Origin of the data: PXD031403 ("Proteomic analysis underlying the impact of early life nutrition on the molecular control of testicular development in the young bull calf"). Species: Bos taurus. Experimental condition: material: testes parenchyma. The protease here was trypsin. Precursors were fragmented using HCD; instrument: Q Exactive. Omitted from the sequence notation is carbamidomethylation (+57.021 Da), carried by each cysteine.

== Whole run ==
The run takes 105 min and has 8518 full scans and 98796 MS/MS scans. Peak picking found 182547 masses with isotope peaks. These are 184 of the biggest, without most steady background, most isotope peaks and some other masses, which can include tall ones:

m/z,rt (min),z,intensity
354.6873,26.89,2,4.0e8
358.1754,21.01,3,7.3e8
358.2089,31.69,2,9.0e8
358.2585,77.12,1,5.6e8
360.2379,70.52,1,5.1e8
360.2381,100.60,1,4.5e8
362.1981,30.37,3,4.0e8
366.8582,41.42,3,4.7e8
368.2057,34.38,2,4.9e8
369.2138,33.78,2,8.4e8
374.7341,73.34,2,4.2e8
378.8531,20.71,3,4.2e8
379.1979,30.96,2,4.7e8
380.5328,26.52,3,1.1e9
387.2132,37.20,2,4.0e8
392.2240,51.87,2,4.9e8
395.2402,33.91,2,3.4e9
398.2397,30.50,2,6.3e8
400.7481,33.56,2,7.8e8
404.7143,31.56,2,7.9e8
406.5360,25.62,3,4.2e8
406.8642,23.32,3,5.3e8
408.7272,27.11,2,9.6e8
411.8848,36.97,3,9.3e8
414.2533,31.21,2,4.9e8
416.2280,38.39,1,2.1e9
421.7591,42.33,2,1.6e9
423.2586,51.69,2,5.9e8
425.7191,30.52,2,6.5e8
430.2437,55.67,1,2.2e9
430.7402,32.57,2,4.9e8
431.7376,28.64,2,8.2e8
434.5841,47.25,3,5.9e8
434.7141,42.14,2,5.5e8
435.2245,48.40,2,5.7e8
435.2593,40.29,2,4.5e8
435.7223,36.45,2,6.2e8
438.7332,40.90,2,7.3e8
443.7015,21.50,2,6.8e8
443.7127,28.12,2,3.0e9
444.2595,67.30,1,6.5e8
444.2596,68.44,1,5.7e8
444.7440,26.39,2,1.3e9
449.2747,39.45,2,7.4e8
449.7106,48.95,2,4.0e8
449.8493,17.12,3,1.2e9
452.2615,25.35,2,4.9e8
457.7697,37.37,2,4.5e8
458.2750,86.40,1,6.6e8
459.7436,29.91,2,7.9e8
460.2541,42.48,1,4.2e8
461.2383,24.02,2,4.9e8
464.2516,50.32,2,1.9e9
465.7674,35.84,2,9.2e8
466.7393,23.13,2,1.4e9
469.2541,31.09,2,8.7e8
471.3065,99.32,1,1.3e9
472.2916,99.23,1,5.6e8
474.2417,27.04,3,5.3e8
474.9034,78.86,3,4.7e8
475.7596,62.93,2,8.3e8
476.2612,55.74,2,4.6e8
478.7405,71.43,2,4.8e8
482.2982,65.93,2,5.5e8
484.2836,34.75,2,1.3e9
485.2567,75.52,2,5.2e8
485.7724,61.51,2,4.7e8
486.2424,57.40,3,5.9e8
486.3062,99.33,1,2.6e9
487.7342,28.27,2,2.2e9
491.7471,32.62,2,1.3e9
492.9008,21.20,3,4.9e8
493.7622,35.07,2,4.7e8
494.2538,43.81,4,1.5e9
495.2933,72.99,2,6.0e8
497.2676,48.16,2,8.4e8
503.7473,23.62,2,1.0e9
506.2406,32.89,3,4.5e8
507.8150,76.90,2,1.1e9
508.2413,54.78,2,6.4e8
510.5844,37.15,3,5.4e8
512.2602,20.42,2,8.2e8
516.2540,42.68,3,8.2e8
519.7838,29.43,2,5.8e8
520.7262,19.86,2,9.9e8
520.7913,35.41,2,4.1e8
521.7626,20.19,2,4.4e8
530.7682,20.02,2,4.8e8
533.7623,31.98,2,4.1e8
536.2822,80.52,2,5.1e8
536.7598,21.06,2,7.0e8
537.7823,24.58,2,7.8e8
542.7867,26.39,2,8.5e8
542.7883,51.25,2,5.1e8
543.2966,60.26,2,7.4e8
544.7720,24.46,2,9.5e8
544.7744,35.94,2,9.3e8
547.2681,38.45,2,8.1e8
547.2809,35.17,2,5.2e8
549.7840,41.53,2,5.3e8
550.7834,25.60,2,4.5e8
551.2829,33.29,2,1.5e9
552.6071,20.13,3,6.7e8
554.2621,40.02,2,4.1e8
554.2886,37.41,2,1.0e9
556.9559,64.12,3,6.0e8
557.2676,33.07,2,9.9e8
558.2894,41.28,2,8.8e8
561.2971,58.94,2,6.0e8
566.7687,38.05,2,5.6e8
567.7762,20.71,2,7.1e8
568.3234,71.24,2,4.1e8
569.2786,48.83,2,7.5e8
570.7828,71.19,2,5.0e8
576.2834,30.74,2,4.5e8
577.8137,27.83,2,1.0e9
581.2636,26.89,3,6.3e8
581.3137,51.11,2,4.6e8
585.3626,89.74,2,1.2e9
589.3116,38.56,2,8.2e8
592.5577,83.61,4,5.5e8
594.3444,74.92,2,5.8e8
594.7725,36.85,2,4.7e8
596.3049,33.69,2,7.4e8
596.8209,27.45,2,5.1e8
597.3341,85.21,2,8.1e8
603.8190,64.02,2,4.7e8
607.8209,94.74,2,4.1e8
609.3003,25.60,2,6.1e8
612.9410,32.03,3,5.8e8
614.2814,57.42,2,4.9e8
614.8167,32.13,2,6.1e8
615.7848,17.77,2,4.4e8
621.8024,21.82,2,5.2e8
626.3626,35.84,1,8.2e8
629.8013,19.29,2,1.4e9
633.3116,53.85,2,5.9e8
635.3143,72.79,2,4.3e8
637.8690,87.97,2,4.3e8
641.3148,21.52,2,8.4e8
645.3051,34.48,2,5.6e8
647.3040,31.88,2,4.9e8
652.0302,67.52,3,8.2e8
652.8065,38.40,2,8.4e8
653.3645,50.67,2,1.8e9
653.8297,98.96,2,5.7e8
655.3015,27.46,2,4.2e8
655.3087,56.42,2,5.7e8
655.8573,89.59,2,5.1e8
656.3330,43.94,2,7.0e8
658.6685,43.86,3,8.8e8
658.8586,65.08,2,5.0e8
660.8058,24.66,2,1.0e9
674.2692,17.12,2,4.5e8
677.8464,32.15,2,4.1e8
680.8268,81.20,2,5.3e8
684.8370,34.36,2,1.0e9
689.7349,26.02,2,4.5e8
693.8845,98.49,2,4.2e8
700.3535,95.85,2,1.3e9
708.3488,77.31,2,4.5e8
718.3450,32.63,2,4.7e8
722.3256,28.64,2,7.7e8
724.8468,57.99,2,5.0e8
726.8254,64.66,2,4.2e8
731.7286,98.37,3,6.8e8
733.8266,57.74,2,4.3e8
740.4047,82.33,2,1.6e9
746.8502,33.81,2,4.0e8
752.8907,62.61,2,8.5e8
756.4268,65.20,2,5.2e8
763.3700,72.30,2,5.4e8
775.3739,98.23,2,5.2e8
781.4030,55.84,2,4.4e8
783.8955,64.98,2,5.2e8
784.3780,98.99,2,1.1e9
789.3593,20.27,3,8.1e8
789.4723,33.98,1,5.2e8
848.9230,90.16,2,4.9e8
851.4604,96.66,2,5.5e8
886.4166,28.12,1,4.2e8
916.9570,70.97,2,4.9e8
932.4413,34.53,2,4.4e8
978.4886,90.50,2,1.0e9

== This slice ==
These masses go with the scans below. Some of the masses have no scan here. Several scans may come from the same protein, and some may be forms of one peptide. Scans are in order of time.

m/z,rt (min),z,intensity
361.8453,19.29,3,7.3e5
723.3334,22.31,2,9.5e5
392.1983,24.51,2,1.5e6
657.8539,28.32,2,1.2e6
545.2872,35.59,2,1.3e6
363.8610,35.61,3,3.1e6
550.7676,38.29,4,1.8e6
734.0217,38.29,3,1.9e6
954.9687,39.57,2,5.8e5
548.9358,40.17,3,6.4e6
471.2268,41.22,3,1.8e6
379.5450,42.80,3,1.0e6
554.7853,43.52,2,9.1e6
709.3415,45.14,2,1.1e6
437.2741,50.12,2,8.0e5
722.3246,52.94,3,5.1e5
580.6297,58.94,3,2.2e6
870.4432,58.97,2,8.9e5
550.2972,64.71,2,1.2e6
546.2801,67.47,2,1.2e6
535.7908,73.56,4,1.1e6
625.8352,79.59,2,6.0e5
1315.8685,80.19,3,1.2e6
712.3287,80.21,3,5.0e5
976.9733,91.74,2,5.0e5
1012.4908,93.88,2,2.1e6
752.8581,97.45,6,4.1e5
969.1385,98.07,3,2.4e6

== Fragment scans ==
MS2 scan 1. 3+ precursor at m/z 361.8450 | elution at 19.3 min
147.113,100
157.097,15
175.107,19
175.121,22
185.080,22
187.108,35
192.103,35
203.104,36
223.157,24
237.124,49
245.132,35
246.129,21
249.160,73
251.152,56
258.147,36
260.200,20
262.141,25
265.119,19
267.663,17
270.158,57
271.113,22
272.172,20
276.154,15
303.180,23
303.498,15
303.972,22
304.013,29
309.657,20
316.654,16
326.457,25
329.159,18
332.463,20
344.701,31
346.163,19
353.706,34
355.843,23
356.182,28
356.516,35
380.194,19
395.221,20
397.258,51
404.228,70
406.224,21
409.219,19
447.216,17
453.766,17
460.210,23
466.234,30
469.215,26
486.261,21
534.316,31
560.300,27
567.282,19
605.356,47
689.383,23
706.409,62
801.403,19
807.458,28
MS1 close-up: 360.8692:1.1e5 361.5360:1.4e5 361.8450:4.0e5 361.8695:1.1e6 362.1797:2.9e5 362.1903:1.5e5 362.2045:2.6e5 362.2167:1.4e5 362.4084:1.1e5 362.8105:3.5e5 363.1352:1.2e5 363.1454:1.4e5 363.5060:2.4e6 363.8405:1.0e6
Marked peaks: y1 +K (147.113), y2 +D (262.141), y4 +GF (466.234), y5 +T (567.282), b2 +HL (251.152), b3 +E (380.194), b5(2+) +HT (309.657), b8(2+) +GFD (469.215), b6-18(2+) (329.159), b8-18(2+) (460.210), a2 (223.157), p-18(3+) (355.843)
Top hit: HLEHTGFDK
Confidence: 0.99
From: Iron-responsive element-binding protein 2 (IREB2, A0A3Q1MUL6)

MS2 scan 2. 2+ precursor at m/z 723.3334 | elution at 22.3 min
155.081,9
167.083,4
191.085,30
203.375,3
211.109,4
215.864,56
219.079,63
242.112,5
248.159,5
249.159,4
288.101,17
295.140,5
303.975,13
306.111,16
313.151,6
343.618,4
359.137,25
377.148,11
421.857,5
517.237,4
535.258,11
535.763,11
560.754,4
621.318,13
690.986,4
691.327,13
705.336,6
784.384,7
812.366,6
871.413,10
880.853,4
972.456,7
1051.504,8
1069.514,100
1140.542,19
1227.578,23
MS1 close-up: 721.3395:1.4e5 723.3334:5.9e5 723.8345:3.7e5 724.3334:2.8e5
Marked peaks: y2 +TK (248.159), y6 (621.318), y7 +Y (784.384), y8 +S (871.413), y9 +T (972.456), y10 +P (1069.514), y10(2+) (535.258), y11 +A (1140.542), y12 +S (1227.578), b2 +M[+15.9949]A (219.079), b3 +S (306.111), b4 +A (377.148), y10-18 (1051.504), b2-64 (155.081), b3-64 (242.112), b3-18 (288.101), b4-64 (313.151), b4-18 (359.137), a2 (191.085), p-64(2+) (691.327), y10(2+) 13C (535.763)
Top hit: M[+15.9949]ASAPTSYGNTTTK
Confidence: 0.99
From: Sec1 family domain-containing protein 1 (SCFD1, A0AAA9RXC4)

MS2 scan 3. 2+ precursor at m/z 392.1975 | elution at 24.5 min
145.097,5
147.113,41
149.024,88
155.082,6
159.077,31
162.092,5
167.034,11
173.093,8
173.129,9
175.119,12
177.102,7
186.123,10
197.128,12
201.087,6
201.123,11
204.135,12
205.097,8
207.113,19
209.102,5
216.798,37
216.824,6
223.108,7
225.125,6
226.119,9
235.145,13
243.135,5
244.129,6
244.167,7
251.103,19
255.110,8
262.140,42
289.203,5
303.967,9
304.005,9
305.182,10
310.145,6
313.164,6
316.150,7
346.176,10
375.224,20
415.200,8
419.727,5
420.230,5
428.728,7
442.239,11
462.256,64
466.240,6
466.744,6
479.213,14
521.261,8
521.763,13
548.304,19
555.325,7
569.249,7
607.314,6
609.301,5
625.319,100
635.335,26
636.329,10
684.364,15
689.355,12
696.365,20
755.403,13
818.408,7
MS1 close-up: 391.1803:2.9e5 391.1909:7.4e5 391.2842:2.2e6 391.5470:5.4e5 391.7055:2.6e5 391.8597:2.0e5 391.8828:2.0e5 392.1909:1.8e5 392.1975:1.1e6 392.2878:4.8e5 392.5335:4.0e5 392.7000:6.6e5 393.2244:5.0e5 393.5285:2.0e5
Marked peaks: y1 +K (147.113), y2 +D (262.140), y3 +L (375.224), y4 +S (462.256), y5 +Y (625.319), y5(2+) (313.164), b2 +SA (159.077), y2-18 (244.129), y5-18 (607.314), int. SLD (316.150), int. YSLD (479.213)
Top hit: SAYSLDK
Confidence: 0.99
From: Large ribosomal subunit protein mL62 (MRPL58, Q3T116)

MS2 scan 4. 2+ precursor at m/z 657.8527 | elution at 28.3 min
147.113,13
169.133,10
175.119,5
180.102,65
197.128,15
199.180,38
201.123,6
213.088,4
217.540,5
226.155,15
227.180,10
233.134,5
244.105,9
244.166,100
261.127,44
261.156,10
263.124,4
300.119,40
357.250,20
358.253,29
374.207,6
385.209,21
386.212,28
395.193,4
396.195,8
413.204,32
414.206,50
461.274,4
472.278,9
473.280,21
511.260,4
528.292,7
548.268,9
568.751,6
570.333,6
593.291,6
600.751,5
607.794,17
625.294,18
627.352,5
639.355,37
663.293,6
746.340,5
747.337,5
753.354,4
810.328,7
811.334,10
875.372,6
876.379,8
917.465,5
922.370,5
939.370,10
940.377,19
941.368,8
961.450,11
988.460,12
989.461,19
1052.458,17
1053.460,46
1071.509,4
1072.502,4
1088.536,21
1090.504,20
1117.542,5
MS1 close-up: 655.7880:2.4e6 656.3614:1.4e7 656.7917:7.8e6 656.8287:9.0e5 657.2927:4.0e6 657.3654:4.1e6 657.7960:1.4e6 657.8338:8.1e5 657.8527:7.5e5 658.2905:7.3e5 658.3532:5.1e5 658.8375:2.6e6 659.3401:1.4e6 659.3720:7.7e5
Marked peaks: y1 +K (147.113), y8 (917.465), y10 +GN (1088.536), b2 +II (227.180), y5-17 (627.352), y10-17 (1071.509), a2 (199.180)
Top hit: IIGNGSEQQLQK
Confidence: 0.90
From: Rab GTPase-activating protein 1 (RABGAP1, F1N746)
Probably co-isolated: LM[+15.9949]IEM[+15.9949]DGTENK, 2+, precursor 656.79. Ions: b2 (261.127), y2 (261.156), y5 (548.268), y6 (663.293), y7 (810.328), y8 (939.370), y9 (1052.458)

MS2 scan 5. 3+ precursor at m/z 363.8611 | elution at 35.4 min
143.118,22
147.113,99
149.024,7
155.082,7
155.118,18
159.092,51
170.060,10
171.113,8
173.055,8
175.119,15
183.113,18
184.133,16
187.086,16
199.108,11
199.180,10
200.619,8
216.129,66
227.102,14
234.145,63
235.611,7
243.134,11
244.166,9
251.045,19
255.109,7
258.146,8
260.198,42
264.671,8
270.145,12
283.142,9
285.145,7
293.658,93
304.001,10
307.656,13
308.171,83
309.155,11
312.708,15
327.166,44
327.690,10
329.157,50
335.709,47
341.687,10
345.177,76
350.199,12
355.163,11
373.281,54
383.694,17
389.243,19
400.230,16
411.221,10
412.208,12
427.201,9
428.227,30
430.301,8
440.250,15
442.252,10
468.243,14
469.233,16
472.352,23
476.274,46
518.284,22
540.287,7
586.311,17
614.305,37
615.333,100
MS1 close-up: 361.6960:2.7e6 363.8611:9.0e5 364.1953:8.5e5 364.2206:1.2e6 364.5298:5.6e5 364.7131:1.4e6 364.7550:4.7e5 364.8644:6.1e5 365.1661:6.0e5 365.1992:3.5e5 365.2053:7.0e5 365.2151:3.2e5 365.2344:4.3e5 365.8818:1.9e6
Marked peaks: y1 +K (147.113), y2 +S (234.145), y4 +LE (476.274), b2 +GD (173.055), b3 +R (329.157), b4 +V (428.227), b5 +W (614.305), b5(2+) (307.656), y3-18 (345.177), a4 (400.230), a5 (586.311), imm(W) (159.092)
Top hit: GDRVWLESK
Confidence: 0.99
From: Protein HP-25 homolog 1 (Q2KIX7)

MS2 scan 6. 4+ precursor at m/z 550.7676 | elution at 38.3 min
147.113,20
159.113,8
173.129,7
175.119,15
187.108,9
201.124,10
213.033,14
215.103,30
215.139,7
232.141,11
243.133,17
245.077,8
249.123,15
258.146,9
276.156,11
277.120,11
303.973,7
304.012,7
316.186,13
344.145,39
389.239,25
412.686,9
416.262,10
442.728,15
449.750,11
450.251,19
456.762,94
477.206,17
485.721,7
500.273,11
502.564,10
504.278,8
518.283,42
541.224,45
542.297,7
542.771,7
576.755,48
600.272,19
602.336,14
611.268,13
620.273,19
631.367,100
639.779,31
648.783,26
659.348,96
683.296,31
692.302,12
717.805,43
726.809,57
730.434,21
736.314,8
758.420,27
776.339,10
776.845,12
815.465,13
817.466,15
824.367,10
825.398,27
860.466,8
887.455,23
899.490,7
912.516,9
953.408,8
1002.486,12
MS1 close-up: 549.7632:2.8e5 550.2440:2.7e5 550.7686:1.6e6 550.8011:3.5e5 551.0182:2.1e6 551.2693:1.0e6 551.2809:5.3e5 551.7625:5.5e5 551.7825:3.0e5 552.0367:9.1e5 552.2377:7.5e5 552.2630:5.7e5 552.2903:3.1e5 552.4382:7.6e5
Marked peaks: y1 +K (147.113), y2 +E (276.156), y3 +L (389.239), y4 +E (518.283), y5 +L (631.367), y5(2+) (316.186), y6 +V (730.434), y7 +S (817.466), b6 (600.272), b8 +SH (824.367), b8(2+) (412.686), b9 +E (953.408), b9(2+) (477.206), b11(2+) +QA (576.755), b12(2+) +S (620.273), b13(2+) +G (648.783), b14(2+) +S (692.302), y2-18 (258.146), y4-18 (500.273), b12-18(2+) (611.268), b13-18(2+) (639.779), b14-18(2+) (683.296), b15-18(2+) (726.809), b16-18(2+) (776.339), b16-17(2+) (776.845), int. SV-28 (159.113), int. SV (187.108), int. LE-28 (215.139), int. LE (243.133)
Top hit: RAEAGDSHEQASGSSVLELEK
Confidence: 0.99
From: Protein HP-25 homolog 1 (Q2KIX7)
Probably co-isolated: VDEVGGEALGR, 2+, precursor 551.28. Ions: y1 (175.119), b2 (215.103), y2 (232.141), b3 (344.145), y4 (416.262), y7 (659.348), y8 (758.420), y9 (887.455), y10 (1002.486)

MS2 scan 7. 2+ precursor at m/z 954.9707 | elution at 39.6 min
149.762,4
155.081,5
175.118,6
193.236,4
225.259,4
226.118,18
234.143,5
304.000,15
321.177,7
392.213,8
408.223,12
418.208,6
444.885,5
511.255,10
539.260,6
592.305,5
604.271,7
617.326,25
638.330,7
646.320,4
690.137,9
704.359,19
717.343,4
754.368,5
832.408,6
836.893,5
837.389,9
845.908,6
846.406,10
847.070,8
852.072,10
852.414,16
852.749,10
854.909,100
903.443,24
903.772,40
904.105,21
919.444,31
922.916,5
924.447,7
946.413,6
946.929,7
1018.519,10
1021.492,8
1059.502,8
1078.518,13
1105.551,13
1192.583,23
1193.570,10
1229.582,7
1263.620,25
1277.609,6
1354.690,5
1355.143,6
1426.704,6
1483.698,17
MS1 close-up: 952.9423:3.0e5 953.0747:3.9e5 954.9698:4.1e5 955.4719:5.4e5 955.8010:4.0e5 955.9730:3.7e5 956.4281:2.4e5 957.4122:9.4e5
Marked peaks: y2 +SK (234.143), y3 +S (321.177), y4 +A (392.213), y6 +PQ (617.326), y7 +S (704.359), y8 +Q (832.408), y9 +S (919.444), y10 +V (1018.519), y11 +S (1105.551), y12 +S (1192.583), y13 +A (1263.620), y15 +GY (1483.698), y17(2+) +PQ (854.909), b6 (646.320), y17-18(2+) (845.908), y17-17(2+) (846.406), b4-18 (408.223), b11-18 (1059.502), int. PQ (226.118), int. PQGYAS (604.271)
Top hit: LSPQGYASSVSQSPQASSK
Confidence: 0.99
From: Transcription factor GATA-4 (GATA4, F1N551)

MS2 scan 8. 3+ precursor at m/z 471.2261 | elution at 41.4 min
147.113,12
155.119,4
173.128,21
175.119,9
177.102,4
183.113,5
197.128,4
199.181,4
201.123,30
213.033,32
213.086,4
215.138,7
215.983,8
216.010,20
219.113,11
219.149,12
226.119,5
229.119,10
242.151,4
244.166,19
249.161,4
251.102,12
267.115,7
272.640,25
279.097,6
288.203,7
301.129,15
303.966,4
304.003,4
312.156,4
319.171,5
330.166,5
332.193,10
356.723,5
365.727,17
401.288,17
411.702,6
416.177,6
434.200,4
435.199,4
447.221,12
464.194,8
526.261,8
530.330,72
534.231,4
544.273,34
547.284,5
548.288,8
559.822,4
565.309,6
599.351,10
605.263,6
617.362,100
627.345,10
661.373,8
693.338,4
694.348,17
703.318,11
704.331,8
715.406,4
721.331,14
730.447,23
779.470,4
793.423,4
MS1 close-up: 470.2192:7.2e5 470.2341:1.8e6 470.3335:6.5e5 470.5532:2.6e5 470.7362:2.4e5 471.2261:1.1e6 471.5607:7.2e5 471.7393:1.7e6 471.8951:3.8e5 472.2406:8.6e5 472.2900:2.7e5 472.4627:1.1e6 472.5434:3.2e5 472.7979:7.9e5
Marked peaks: y1 +K (147.113), y3 +GQ (332.193), y4 +D (447.221), y5 +P (544.273), y5(2+) (272.640), b2 +YH (301.129), b3 +Y (464.194), b6 +VGT (721.331), y5-18 (526.261), b6-18 (703.318), a6 (693.338)
Top hit: YHYVGTFPDGQK
Confidence: 0.99
From: Peptidyl-prolyl cis-trans isomerase FKBP9 (FKBP9, Q2KJC8)

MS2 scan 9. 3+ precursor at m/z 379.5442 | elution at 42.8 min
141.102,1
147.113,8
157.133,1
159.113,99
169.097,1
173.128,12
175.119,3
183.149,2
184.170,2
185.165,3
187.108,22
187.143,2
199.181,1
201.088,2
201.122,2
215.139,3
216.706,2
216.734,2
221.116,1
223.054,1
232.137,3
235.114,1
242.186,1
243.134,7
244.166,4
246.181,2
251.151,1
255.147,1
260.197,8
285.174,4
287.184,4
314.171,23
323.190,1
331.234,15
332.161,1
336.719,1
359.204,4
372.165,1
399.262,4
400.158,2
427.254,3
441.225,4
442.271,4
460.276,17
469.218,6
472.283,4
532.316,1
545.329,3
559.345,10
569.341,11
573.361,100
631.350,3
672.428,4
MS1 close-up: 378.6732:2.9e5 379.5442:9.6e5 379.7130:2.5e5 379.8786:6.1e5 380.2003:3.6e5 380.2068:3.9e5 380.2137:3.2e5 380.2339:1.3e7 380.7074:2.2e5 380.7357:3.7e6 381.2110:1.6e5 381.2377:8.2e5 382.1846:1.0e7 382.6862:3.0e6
Marked peaks: y1 +R (175.119), y3 +SP (359.204), y4 +L (472.283), y5 +P (569.341), y5(2+) (285.174), b2 +PA (169.097), b3 +Y (332.161), b4 +H (469.218), b4(2+) (235.114), y2-17 (255.147), a2 (141.102), a4 (441.225)
Top hit: PAYHVPLSPR
Confidence: 0.85
From: Coagulation factor V (F5, Q28107)

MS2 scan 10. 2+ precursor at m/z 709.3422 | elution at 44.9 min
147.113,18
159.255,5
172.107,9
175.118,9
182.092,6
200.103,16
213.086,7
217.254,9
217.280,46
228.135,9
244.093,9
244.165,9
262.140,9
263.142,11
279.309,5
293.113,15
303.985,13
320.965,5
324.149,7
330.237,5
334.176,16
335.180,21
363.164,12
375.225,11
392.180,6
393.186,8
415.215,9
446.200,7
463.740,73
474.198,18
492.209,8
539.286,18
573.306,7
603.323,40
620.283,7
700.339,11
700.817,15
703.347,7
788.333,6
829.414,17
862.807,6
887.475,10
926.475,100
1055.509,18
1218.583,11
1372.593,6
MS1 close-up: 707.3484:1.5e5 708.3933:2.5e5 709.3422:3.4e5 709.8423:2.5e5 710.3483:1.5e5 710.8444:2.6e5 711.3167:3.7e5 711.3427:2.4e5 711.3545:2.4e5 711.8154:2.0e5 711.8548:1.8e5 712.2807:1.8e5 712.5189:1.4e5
Marked peaks: y1 +R (175.118), y5 (603.323), y7 +PE (829.414), y7(2+) (415.215), y8 +P (926.475), y8(2+) (463.740), y9 +E (1055.509), y10 +Y (1218.583), b2 +QA (200.103), b3 +Y (363.164), b4 +E (492.209), b2-18 (182.092), b4-18 (474.198), a2 (172.107), p-18(2+) (700.339), p-17(2+) (700.817), int. YE (293.113)
Top hit: QAYEPPEPPAYR
Confidence: 0.99
From: Thyroid receptor-interacting protein 6 (TRIP6, Q3SX26)

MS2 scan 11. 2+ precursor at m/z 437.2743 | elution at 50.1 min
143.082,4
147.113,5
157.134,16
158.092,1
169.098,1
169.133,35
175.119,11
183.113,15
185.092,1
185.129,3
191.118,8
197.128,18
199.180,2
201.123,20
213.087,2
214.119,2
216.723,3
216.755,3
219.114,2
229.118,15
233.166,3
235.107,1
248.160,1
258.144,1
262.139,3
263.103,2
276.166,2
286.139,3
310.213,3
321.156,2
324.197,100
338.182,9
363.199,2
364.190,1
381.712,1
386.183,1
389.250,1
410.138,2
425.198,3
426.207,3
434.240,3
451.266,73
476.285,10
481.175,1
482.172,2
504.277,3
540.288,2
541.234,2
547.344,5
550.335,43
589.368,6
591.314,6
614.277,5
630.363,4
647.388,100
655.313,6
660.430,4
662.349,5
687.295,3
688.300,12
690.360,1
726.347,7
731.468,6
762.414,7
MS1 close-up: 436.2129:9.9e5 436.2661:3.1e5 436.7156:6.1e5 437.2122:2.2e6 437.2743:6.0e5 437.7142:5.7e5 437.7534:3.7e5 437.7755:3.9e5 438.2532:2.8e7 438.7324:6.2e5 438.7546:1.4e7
Marked peaks: y1 +K (147.113), y2 +T (248.160), y5 +SVL (547.344), y6 +L (660.430), y7 +A (731.468), b2 +AA (143.082), b3 +A (214.119)
Top hit: AAALSVLTK
Confidence: 0.90
From: Cyclin-D1-binding protein 1 (CCNDBP1, Q2KIZ9)

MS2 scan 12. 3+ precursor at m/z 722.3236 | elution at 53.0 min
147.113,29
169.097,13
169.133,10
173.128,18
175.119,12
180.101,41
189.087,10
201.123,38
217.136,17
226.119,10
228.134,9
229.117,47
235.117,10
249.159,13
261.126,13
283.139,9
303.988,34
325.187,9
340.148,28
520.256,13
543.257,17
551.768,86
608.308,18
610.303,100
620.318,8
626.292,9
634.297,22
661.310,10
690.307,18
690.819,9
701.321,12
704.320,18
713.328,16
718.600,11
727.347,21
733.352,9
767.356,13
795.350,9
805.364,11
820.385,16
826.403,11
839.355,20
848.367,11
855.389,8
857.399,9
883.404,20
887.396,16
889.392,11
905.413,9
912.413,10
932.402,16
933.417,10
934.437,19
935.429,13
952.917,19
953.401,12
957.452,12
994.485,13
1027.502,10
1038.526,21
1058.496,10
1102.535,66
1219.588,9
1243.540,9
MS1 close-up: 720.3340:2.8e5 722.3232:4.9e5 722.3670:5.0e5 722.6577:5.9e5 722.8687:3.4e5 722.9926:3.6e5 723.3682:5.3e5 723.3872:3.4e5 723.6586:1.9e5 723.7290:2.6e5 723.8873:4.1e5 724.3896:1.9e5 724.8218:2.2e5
Marked peaks: y1 +R (175.119), y5 (626.292), y6 +T (727.347), y7 +V (826.403), y8 +M (957.452), y9 +T (1058.496), y14(2+) (839.355), y16(2+) +QV (952.917), b2 +IM[+15.9949] (261.126), b3-64 (325.187)
Top hit: IM[+15.9949]QVNGWDM[+15.9949]TMVTHDQAR
Confidence: 0.90
From: Tax1-binding protein 3 (TAX1BP3, Q3ZCD3)

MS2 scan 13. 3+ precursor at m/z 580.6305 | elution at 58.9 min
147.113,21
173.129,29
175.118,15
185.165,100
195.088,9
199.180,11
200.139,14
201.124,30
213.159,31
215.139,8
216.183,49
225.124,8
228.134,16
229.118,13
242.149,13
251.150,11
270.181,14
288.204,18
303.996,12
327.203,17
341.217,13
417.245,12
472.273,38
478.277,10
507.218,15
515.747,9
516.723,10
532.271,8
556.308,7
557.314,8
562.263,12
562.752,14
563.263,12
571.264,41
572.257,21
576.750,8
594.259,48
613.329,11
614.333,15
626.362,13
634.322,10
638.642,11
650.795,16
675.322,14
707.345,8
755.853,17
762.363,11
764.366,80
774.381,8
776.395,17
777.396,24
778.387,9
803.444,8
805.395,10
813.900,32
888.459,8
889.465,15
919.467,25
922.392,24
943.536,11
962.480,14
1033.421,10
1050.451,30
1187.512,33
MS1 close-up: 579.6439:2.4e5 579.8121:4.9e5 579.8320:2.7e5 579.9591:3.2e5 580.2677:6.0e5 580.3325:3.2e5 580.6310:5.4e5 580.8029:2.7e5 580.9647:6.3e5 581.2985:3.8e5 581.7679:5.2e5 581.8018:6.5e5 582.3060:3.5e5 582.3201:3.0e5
Marked peaks: y1 +R (175.118), y2 +I (288.204), y3 +E (417.245), y4 +D (532.271), y6 +TE (762.363), y7 +C (922.392), y8 +Q (1050.451), y9 +H (1187.512), y9(2+) (594.259), y10(2+) +L (650.795), y11(2+) +L (707.345), y12(2+) +N (764.366), y13(2+) +V (813.900), b2 +IV (213.159), b3 +N (327.203), y8-17 (1033.421), y8-18(2+) (516.723), y12-17(2+) (755.853), b13-18(2+) (774.381), a2 (185.165), int. NL-28 (200.139), int. NL (228.134), int. LH (251.150), int. NLL (341.217), int. NLLH (478.277)
Top hit: IVNLLHQCTEDEIR
Confidence: 0.99
From: Secernin-3 (SCRN3, Q17QS0)

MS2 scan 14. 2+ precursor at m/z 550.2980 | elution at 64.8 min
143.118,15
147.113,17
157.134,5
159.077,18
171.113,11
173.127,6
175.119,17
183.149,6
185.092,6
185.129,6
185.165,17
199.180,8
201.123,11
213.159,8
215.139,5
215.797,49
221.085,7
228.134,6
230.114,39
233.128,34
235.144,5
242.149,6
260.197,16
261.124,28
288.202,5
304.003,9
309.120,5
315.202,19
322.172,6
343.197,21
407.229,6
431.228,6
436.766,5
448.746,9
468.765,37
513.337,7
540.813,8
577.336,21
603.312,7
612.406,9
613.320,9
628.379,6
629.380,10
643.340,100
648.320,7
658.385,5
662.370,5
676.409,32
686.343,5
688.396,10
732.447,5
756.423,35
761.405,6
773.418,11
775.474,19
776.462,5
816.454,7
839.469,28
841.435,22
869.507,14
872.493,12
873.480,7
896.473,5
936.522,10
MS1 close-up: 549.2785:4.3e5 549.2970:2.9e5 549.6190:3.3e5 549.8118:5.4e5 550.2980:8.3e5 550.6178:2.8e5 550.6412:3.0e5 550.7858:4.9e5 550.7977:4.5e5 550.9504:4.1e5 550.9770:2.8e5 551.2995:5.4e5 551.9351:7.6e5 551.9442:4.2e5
Marked peaks: y1 +K (147.113), y2 +L (260.197), y3 +M[+15.9949] (407.229), y5 +AV (577.336), y6 +V (676.409), y7 +Y (839.469), y8 +P (936.522), y8(2+) (468.765), b2 +YP (261.124), y5-64 (513.337), y6-64 (612.406), y7-64 (775.474), y8-64(2+) (436.766), a2 (233.128), int. PYVA (431.228)
Top hit: YPYVAVM[+15.9949]LK
Confidence: 0.99
From: COMM domain-containing protein 6 (COMMD6, Q2KIY0)
Probably co-isolated: TGAIIPELER, 2+, precursor 549.81. Ions: b2 (159.077), y1 (175.119), b3 (230.114), b4 (343.197), y5 (643.340), y6 (756.423), y7 (869.507)

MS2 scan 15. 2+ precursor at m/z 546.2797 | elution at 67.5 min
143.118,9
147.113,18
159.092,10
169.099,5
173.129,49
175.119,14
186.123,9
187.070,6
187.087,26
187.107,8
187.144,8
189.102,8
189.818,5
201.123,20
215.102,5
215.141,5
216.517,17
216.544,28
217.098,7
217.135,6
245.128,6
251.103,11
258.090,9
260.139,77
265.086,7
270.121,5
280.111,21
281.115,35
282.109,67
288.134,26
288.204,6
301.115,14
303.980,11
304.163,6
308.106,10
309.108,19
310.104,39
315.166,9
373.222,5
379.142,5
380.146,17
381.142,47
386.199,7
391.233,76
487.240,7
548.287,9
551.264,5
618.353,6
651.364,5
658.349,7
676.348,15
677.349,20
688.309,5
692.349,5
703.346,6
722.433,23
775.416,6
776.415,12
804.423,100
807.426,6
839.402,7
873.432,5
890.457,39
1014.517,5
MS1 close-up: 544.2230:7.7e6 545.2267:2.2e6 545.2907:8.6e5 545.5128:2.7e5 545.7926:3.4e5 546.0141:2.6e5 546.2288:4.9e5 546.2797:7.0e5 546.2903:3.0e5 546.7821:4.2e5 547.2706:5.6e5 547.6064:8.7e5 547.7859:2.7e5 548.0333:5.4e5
Marked peaks: y1 +K (147.113), y3 +PF (391.233), y7 (804.423), b2 +TW (288.134), y3-18 (373.222), y8-17(2+) (487.240), b2-18 (270.121), a2 (260.139), int. GEN (301.115), imm(W) (159.092)
Top hit: TWGENIPFK
Confidence: 0.45
From: Coagulation factor V (F5, Q28107), if the peptide is right
Probably co-isolated: SLNVQEMLR, 2+, precursor 545.29. Ions: y1 (175.119), b2 (201.123), y2 (288.204), b3 (315.166), y4 (548.287), y5 (676.348), y6 (775.416)

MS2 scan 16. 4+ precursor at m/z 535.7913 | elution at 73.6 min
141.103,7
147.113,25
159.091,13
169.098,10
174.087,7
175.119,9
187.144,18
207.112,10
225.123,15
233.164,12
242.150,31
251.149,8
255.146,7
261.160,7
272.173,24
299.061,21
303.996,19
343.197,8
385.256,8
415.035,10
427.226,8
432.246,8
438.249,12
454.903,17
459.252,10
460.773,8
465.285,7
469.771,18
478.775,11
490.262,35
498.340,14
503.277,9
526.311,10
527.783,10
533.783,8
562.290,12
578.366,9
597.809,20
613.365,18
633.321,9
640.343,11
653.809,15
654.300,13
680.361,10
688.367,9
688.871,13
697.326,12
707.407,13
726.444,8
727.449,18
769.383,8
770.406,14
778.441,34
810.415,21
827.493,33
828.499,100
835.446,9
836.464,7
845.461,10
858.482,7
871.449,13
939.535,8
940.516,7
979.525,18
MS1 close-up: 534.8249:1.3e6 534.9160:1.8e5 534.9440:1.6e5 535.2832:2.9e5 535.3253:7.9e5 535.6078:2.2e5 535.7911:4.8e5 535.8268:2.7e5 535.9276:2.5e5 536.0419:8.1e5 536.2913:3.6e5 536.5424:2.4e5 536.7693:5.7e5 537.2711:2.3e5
Marked peaks: y1 +K (147.113), y4 +GLD (432.246), y5 +A (503.277), y6 +H (640.343), y7 +E (769.383), y9 +PL (979.525), y9(2+) (490.262), y10(2+) +S (533.783), y11(2+) +G (562.290), y12(2+) +A (597.809), y13(2+) +A (633.321), y14(3+) +P (454.903), y20(3+) (680.361), b4 (465.285), b5 +L (578.366), b6 +E (707.407), b7 +A (778.441), b8(2+) +P (438.249), b16-18(2+) (810.415), a2 (187.144), int. AGL (242.150)
Top hit: TLLHLEAPAAGSPLEHAGLDK
Confidence: 0.99
From: Coagulation factor V (F5, Q28107)

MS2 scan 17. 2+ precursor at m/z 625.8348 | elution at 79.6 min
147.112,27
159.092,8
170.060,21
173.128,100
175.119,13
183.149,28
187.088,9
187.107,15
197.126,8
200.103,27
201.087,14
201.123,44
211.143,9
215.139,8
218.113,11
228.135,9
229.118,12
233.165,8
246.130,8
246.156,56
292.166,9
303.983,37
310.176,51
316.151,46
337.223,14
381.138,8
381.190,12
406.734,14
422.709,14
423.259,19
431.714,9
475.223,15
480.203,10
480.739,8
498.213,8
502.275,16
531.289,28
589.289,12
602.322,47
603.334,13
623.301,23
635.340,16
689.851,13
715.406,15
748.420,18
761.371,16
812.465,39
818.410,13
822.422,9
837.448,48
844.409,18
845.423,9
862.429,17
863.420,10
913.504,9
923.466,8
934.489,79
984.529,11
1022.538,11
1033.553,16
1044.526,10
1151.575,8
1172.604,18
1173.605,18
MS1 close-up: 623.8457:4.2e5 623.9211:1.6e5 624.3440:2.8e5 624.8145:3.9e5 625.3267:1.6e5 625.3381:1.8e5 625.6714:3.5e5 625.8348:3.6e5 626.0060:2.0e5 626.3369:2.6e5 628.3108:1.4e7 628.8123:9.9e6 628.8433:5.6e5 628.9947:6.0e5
Marked peaks: y1 +R (175.119), y2 +A (246.156), y7 (715.406), y11 (1151.575), b2 +VP (197.126), b3 +P[+15.9949] (310.176), b9 (934.489), b3-18 (292.166)
Top hit: VPP[+15.9949]P[+15.9949]P[+15.9949]NRAGAAR
Confidence: 0.25
From: Collagen and calcium binding EGF domains 1 (CCBE1, A0AAA9RW55), if the peptide is right

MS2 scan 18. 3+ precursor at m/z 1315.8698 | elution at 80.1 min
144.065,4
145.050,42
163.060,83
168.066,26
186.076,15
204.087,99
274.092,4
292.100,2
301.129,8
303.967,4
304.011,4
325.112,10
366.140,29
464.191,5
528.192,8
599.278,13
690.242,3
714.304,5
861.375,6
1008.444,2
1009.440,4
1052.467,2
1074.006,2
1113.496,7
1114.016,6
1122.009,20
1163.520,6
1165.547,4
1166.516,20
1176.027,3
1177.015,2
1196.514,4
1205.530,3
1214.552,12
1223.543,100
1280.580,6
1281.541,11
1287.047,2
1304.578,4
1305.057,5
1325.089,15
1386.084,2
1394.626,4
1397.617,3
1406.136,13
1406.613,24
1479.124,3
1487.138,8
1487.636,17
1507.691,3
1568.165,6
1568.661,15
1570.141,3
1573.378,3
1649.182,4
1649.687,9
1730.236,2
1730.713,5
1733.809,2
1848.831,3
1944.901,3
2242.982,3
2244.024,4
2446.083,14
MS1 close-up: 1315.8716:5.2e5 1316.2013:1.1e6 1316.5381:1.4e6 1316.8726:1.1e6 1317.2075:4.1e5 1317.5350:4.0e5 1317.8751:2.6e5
Marked peaks: y5 (599.278), y6 +D (714.304), y7 +F (861.375), y8 +F (1008.444), y10 +GT (1166.516), y11 +D (1281.541), y12 +L (1394.626), y13 +L (1507.691), b2 +YH (301.129), b3 +Y (464.191), HexNAc fragment (144.065), HexNAc-2H2O (168.066), HexNAc-H2O (186.076), HexNAc (204.087), HexHexNAc (366.140), Hex2HexNAc (528.192), Y0(2+) (1122.009), Y1(2+) (1223.543), Y2(2+) (1325.089), Y4(2+) (1487.138), Y5(2+) (1568.165), Y0 (2242.982), Y1 (2446.083), Y4(2+) 13C (1487.636), Y5(2+) 13C (1568.661)
Top hit: YHYNGTLLDGTFFDSSYSR, glycosylated (about 1703 Da of glycan, composition uncertain)
Confidence: 0.90
From: Peptidyl-prolyl cis-trans isomerase FKBP9 (FKBP9, Q2KJC8)

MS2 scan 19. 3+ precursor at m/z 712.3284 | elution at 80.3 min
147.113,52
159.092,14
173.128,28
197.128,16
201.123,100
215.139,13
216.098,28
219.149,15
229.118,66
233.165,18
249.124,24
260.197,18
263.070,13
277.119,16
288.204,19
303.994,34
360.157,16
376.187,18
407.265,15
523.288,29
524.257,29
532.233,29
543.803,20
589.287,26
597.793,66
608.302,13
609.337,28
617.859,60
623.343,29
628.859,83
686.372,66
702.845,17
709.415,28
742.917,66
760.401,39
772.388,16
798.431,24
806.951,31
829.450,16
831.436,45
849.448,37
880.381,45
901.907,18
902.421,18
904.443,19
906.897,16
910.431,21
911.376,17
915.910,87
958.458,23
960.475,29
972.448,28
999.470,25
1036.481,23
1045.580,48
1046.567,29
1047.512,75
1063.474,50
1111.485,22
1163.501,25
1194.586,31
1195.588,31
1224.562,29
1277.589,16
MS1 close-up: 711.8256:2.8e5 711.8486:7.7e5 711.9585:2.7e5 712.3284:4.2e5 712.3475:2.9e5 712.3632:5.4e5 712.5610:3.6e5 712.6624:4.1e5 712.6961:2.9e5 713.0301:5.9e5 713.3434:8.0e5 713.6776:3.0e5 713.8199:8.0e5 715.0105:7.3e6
Marked peaks: y1 +K (147.113), y2 +L (260.197), y5 +PDH (609.337), b2 +SQ (216.098), imm(W) (159.092)
Top hit: SQTPSESPFTDWYPDHLK
Confidence: 0.90
From: Thyroid transcription factor 1-associated protein 26 (CCDC59, A5PJN1)

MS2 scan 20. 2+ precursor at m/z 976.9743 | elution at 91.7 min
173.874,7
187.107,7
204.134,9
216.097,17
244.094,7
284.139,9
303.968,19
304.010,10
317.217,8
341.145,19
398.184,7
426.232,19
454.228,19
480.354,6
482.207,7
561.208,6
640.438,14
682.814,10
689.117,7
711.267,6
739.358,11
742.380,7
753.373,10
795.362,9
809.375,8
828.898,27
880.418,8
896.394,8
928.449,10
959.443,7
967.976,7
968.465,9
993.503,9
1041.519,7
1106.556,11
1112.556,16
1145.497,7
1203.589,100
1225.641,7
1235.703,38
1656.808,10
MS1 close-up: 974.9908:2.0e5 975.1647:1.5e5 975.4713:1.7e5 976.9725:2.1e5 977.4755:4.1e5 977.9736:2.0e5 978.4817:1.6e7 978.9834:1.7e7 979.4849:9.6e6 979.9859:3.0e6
Marked peaks: y7 (742.380), y10 +LAD (1041.519), y11 +A (1112.556), y12 +L (1225.641), b2 +QD (244.094), b3 +P (341.145), b6-17 (711.267), a2 (216.097), p-17(2+) (968.465), int. PWN (398.184)
Top hit: QDPWNSLALADSHGDIIT
Confidence: 0.90
From: Transcription factor GATA-4 (GATA4, F1N551)

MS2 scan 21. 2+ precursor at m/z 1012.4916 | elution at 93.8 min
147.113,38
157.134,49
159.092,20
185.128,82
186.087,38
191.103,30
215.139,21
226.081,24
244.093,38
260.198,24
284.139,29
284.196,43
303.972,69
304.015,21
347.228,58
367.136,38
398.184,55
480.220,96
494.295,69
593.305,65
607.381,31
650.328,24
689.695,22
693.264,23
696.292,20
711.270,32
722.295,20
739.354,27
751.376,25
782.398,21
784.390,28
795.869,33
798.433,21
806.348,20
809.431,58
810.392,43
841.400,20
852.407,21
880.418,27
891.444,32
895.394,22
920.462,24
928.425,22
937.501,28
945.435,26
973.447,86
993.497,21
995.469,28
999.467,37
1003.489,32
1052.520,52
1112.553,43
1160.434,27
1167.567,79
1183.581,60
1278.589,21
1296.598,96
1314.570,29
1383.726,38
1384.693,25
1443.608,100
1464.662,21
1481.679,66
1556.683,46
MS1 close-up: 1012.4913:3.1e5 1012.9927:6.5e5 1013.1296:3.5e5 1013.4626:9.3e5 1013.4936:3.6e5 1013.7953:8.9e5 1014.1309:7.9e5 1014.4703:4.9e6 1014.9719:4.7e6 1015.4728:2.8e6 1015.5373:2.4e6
Compared with scan 20, this peptide measures about 71.03 Da heavier. The peaks in common include scan 20's b2. Shifted by that mass: that scan's y10 to 1112.553 (y11 here), y11 to 1183.581 (y12 here).
Marked peaks: y2 +TA (191.103), y9 (928.425), y10 +A (999.467), y11 +L (1112.553), y12 +A (1183.581), y14 +SL (1383.726), b2 +QD (244.093), b7 (841.400), b2-18 (226.081), b6-17 (711.270), b8-17 (895.394), p-18(2+) (1003.489), imm(W) (159.092)
Top hit: QDPWNSLALADSHGDIITA
Confidence: 0.90
From: Transcription factor GATA-4 (GATA4, F1N551)

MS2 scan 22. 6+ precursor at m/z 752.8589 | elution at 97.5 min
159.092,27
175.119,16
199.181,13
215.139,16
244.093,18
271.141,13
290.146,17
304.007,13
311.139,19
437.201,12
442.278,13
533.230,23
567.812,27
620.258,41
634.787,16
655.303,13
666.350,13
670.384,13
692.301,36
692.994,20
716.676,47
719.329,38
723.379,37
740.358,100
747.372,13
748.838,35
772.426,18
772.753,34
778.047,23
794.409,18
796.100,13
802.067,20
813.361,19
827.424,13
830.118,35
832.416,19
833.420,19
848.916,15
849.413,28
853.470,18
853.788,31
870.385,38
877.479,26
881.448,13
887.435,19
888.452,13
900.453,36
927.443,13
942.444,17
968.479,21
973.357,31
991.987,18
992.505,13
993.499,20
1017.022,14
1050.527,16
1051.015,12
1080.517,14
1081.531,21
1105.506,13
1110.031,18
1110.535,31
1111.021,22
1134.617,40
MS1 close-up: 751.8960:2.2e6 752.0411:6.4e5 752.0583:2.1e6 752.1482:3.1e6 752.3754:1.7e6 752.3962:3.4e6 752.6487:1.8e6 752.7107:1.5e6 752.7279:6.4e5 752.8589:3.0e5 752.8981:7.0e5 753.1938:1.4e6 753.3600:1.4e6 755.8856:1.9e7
Marked peaks: y1 +R (175.119), y7 (827.424), y8 +D (942.444), y9 +Y (1105.506), y10(2+) +Y (634.787), y11(2+) +D (692.301), y12(2+) +L (748.838), y13(2+) +E (813.361), y14(2+) +N (870.385), b17(3+) (655.303), b18(3+) +I (692.994), b19(3+) +A (716.676), b20(2+) +A (1110.031), b20(3+) (740.358), b21(3+) +I (778.047), b24(3+) +AQE (887.435), b20(2+) 13C (1110.535)
Top hit: HEAFESDLAAHQDRVEQIAAIAQELNELDYYDSHNVNTR
Confidence: 0.90
From: Alpha-actinin-4 (ACTN4, A5D7D1)
Probably co-isolated: GVNWAAFHPTMPLIVSGADDR, 3+, precursor 752.04. Ions: b3 (271.141), y2 (290.146), y5 (533.230), y7 (719.329), y8 (832.416)

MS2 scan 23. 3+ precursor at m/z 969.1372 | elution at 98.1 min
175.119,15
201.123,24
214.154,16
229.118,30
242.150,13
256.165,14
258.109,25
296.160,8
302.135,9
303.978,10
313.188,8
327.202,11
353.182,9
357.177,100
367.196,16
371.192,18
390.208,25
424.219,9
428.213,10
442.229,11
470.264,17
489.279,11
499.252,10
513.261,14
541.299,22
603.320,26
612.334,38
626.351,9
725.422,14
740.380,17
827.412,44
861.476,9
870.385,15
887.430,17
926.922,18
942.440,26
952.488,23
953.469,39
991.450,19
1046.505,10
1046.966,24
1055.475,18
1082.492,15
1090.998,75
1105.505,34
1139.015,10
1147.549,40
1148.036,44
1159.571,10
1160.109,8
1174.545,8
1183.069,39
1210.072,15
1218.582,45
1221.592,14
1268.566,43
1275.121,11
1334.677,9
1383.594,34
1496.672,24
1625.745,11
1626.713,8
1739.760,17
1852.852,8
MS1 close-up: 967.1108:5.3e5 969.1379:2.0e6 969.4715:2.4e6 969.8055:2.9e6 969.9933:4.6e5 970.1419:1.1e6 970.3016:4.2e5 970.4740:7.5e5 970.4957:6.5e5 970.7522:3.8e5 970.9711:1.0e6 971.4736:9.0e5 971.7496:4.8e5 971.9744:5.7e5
Relative to scan 22, this peptide measures about 1606.72 Da lighter. Recurring here: scan 22's y1, y7, y8, y9 and y14(2+).
Marked peaks: y1 +R (175.119), y3 +NT (390.208), y4 +V (489.279), y5 +N (603.320), y6 +H (740.380), y7 +S (827.412), y8 +D (942.440), y9 +Y (1105.505), y10 +Y (1268.566), y11 +D (1383.594), y12 +L (1496.672), y14 +NE (1739.760), y14(2+) (870.385), y15 +L (1852.852), y15(2+) (926.922), y16(2+) +E (991.450), y17(2+) +Q (1055.475), y18(2+) +A (1090.998), y19(2+) +I (1147.549), y20(2+) +A (1183.069), y21(2+) +A (1218.582), y22(2+) +I (1275.121), b2 +VE (229.118), b3 +Q (357.177), b4 +I (470.264), b5 +A (541.299), b6 +A (612.334), b7 +I (725.422), y17-17(2+) (1046.966), y18-17(2+) (1082.492), y19-17(2+) (1139.015), y20-17(2+) (1174.545), y21-17(2+) (1210.072), a2 (201.123), int. QI-28 (214.154), int. QI (242.150), int. IAA (256.165), int. EQ (258.109), int. QIA (313.188), int. AAIA (327.202), int. EQI-18 (353.182), int. EQI (371.192), int. EQIA (442.229)
Top hit: VEQIAAIAQELNELDYYDSHNVNTR
Confidence: 0.99
From: Alpha-actinin-4 (ACTN4, A5D7D1)

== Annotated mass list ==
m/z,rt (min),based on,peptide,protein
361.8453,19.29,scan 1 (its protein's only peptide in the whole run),HLEHTGFDK,IREB2 (rests on one peptide)
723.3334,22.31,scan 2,M[+15.9949]ASAPTSYGNTTTK,SCFD1
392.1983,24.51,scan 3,SAYSLDK,MRPL58
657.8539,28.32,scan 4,IIGNGSEQQLQK,RABGAP1
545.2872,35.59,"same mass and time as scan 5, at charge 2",GDRVWLESK,Protein HP-25 homolog 1 (Q2KIX7)
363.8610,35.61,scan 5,GDRVWLESK,Protein HP-25 homolog 1 (Q2KIX7)
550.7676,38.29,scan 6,RAEAGDSHEQASGSSVLELEK,Protein HP-25 homolog 1 (Q2KIX7)
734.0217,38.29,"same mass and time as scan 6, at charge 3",RAEAGDSHEQASGSSVLELEK,Protein HP-25 homolog 1 (Q2KIX7)
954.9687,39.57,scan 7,LSPQGYASSVSQSPQASSK,GATA4
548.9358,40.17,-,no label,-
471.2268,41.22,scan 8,YHYVGTFPDGQK,FKBP9
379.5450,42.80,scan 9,PAYHVPLSPR,F5
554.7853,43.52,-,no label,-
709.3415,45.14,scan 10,QAYEPPEPPAYR,TRIP6
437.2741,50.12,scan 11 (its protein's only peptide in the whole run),AAALSVLTK,CCNDBP1 (rests on one peptide)
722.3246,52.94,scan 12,IM[+15.9949]QVNGWDM[+15.9949]TMVTHDQAR,TAX1BP3
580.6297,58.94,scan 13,IVNLLHQCTEDEIR,SCRN3
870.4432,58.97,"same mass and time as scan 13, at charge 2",IVNLLHQCTEDEIR,SCRN3
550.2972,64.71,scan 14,YPYVAVM[+15.9949]LK,COMMD6
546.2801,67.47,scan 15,TWGENIPFK (only a guess),"F5, if the peptide is right"
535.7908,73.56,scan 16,TLLHLEAPAAGSPLEHAGLDK,F5
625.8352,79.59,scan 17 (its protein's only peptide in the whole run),VPP[+15.9949]P[+15.9949]P[+15.9949]NRAGAAR (only a guess),"CCBE1, if the peptide is right (rests on one peptide)"
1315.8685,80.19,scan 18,"YHYNGTLLDGTFFDSSYSR with an N-glycan of about 1703 Da, composition not settled",FKBP9
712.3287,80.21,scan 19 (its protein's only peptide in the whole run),SQTPSESPFTDWYPDHLK,CCDC59 (rests on one peptide)
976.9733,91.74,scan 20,QDPWNSLALADSHGDIIT,GATA4
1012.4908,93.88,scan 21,QDPWNSLALADSHGDIITA,GATA4
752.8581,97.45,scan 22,HEAFESDLAAHQDRVEQIAAIAQELNELDYYDSHNVNTR,ACTN4
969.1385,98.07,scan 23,VEQIAAIAQELNELDYYDSHNVNTR,ACTN4

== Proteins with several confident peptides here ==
- Scans 5 and 6: 2 peptides of Protein HP-25 homolog 1 (Q2KIX7). These scans cover residues 160-189 of its 212 residues.
- Scans 7, 20 and 21: 3 peptides of Transcription factor GATA-4 (GATA4, F1N551). These scans cover residues 405-442 of its 442 residues.
- Scans 8 and 18: 2 peptides of Peptidyl-prolyl cis-trans isomerase FKBP9 (FKBP9, Q2KJC8). These scans cover residues 63-74 and 287-305 of its 574 residues.
- Scans 9 and 16: 2 peptides of Coagulation factor V (F5, Q28107). These scans cover residues 801-821 and 1025-1034 of its 2211 residues. Scan 15 may belong here too.
- Scans 22 and 23: 2 peptides of Alpha-actinin-4 (ACTN4, A5D7D1). These scans cover residues 456-494 of its 911 residues.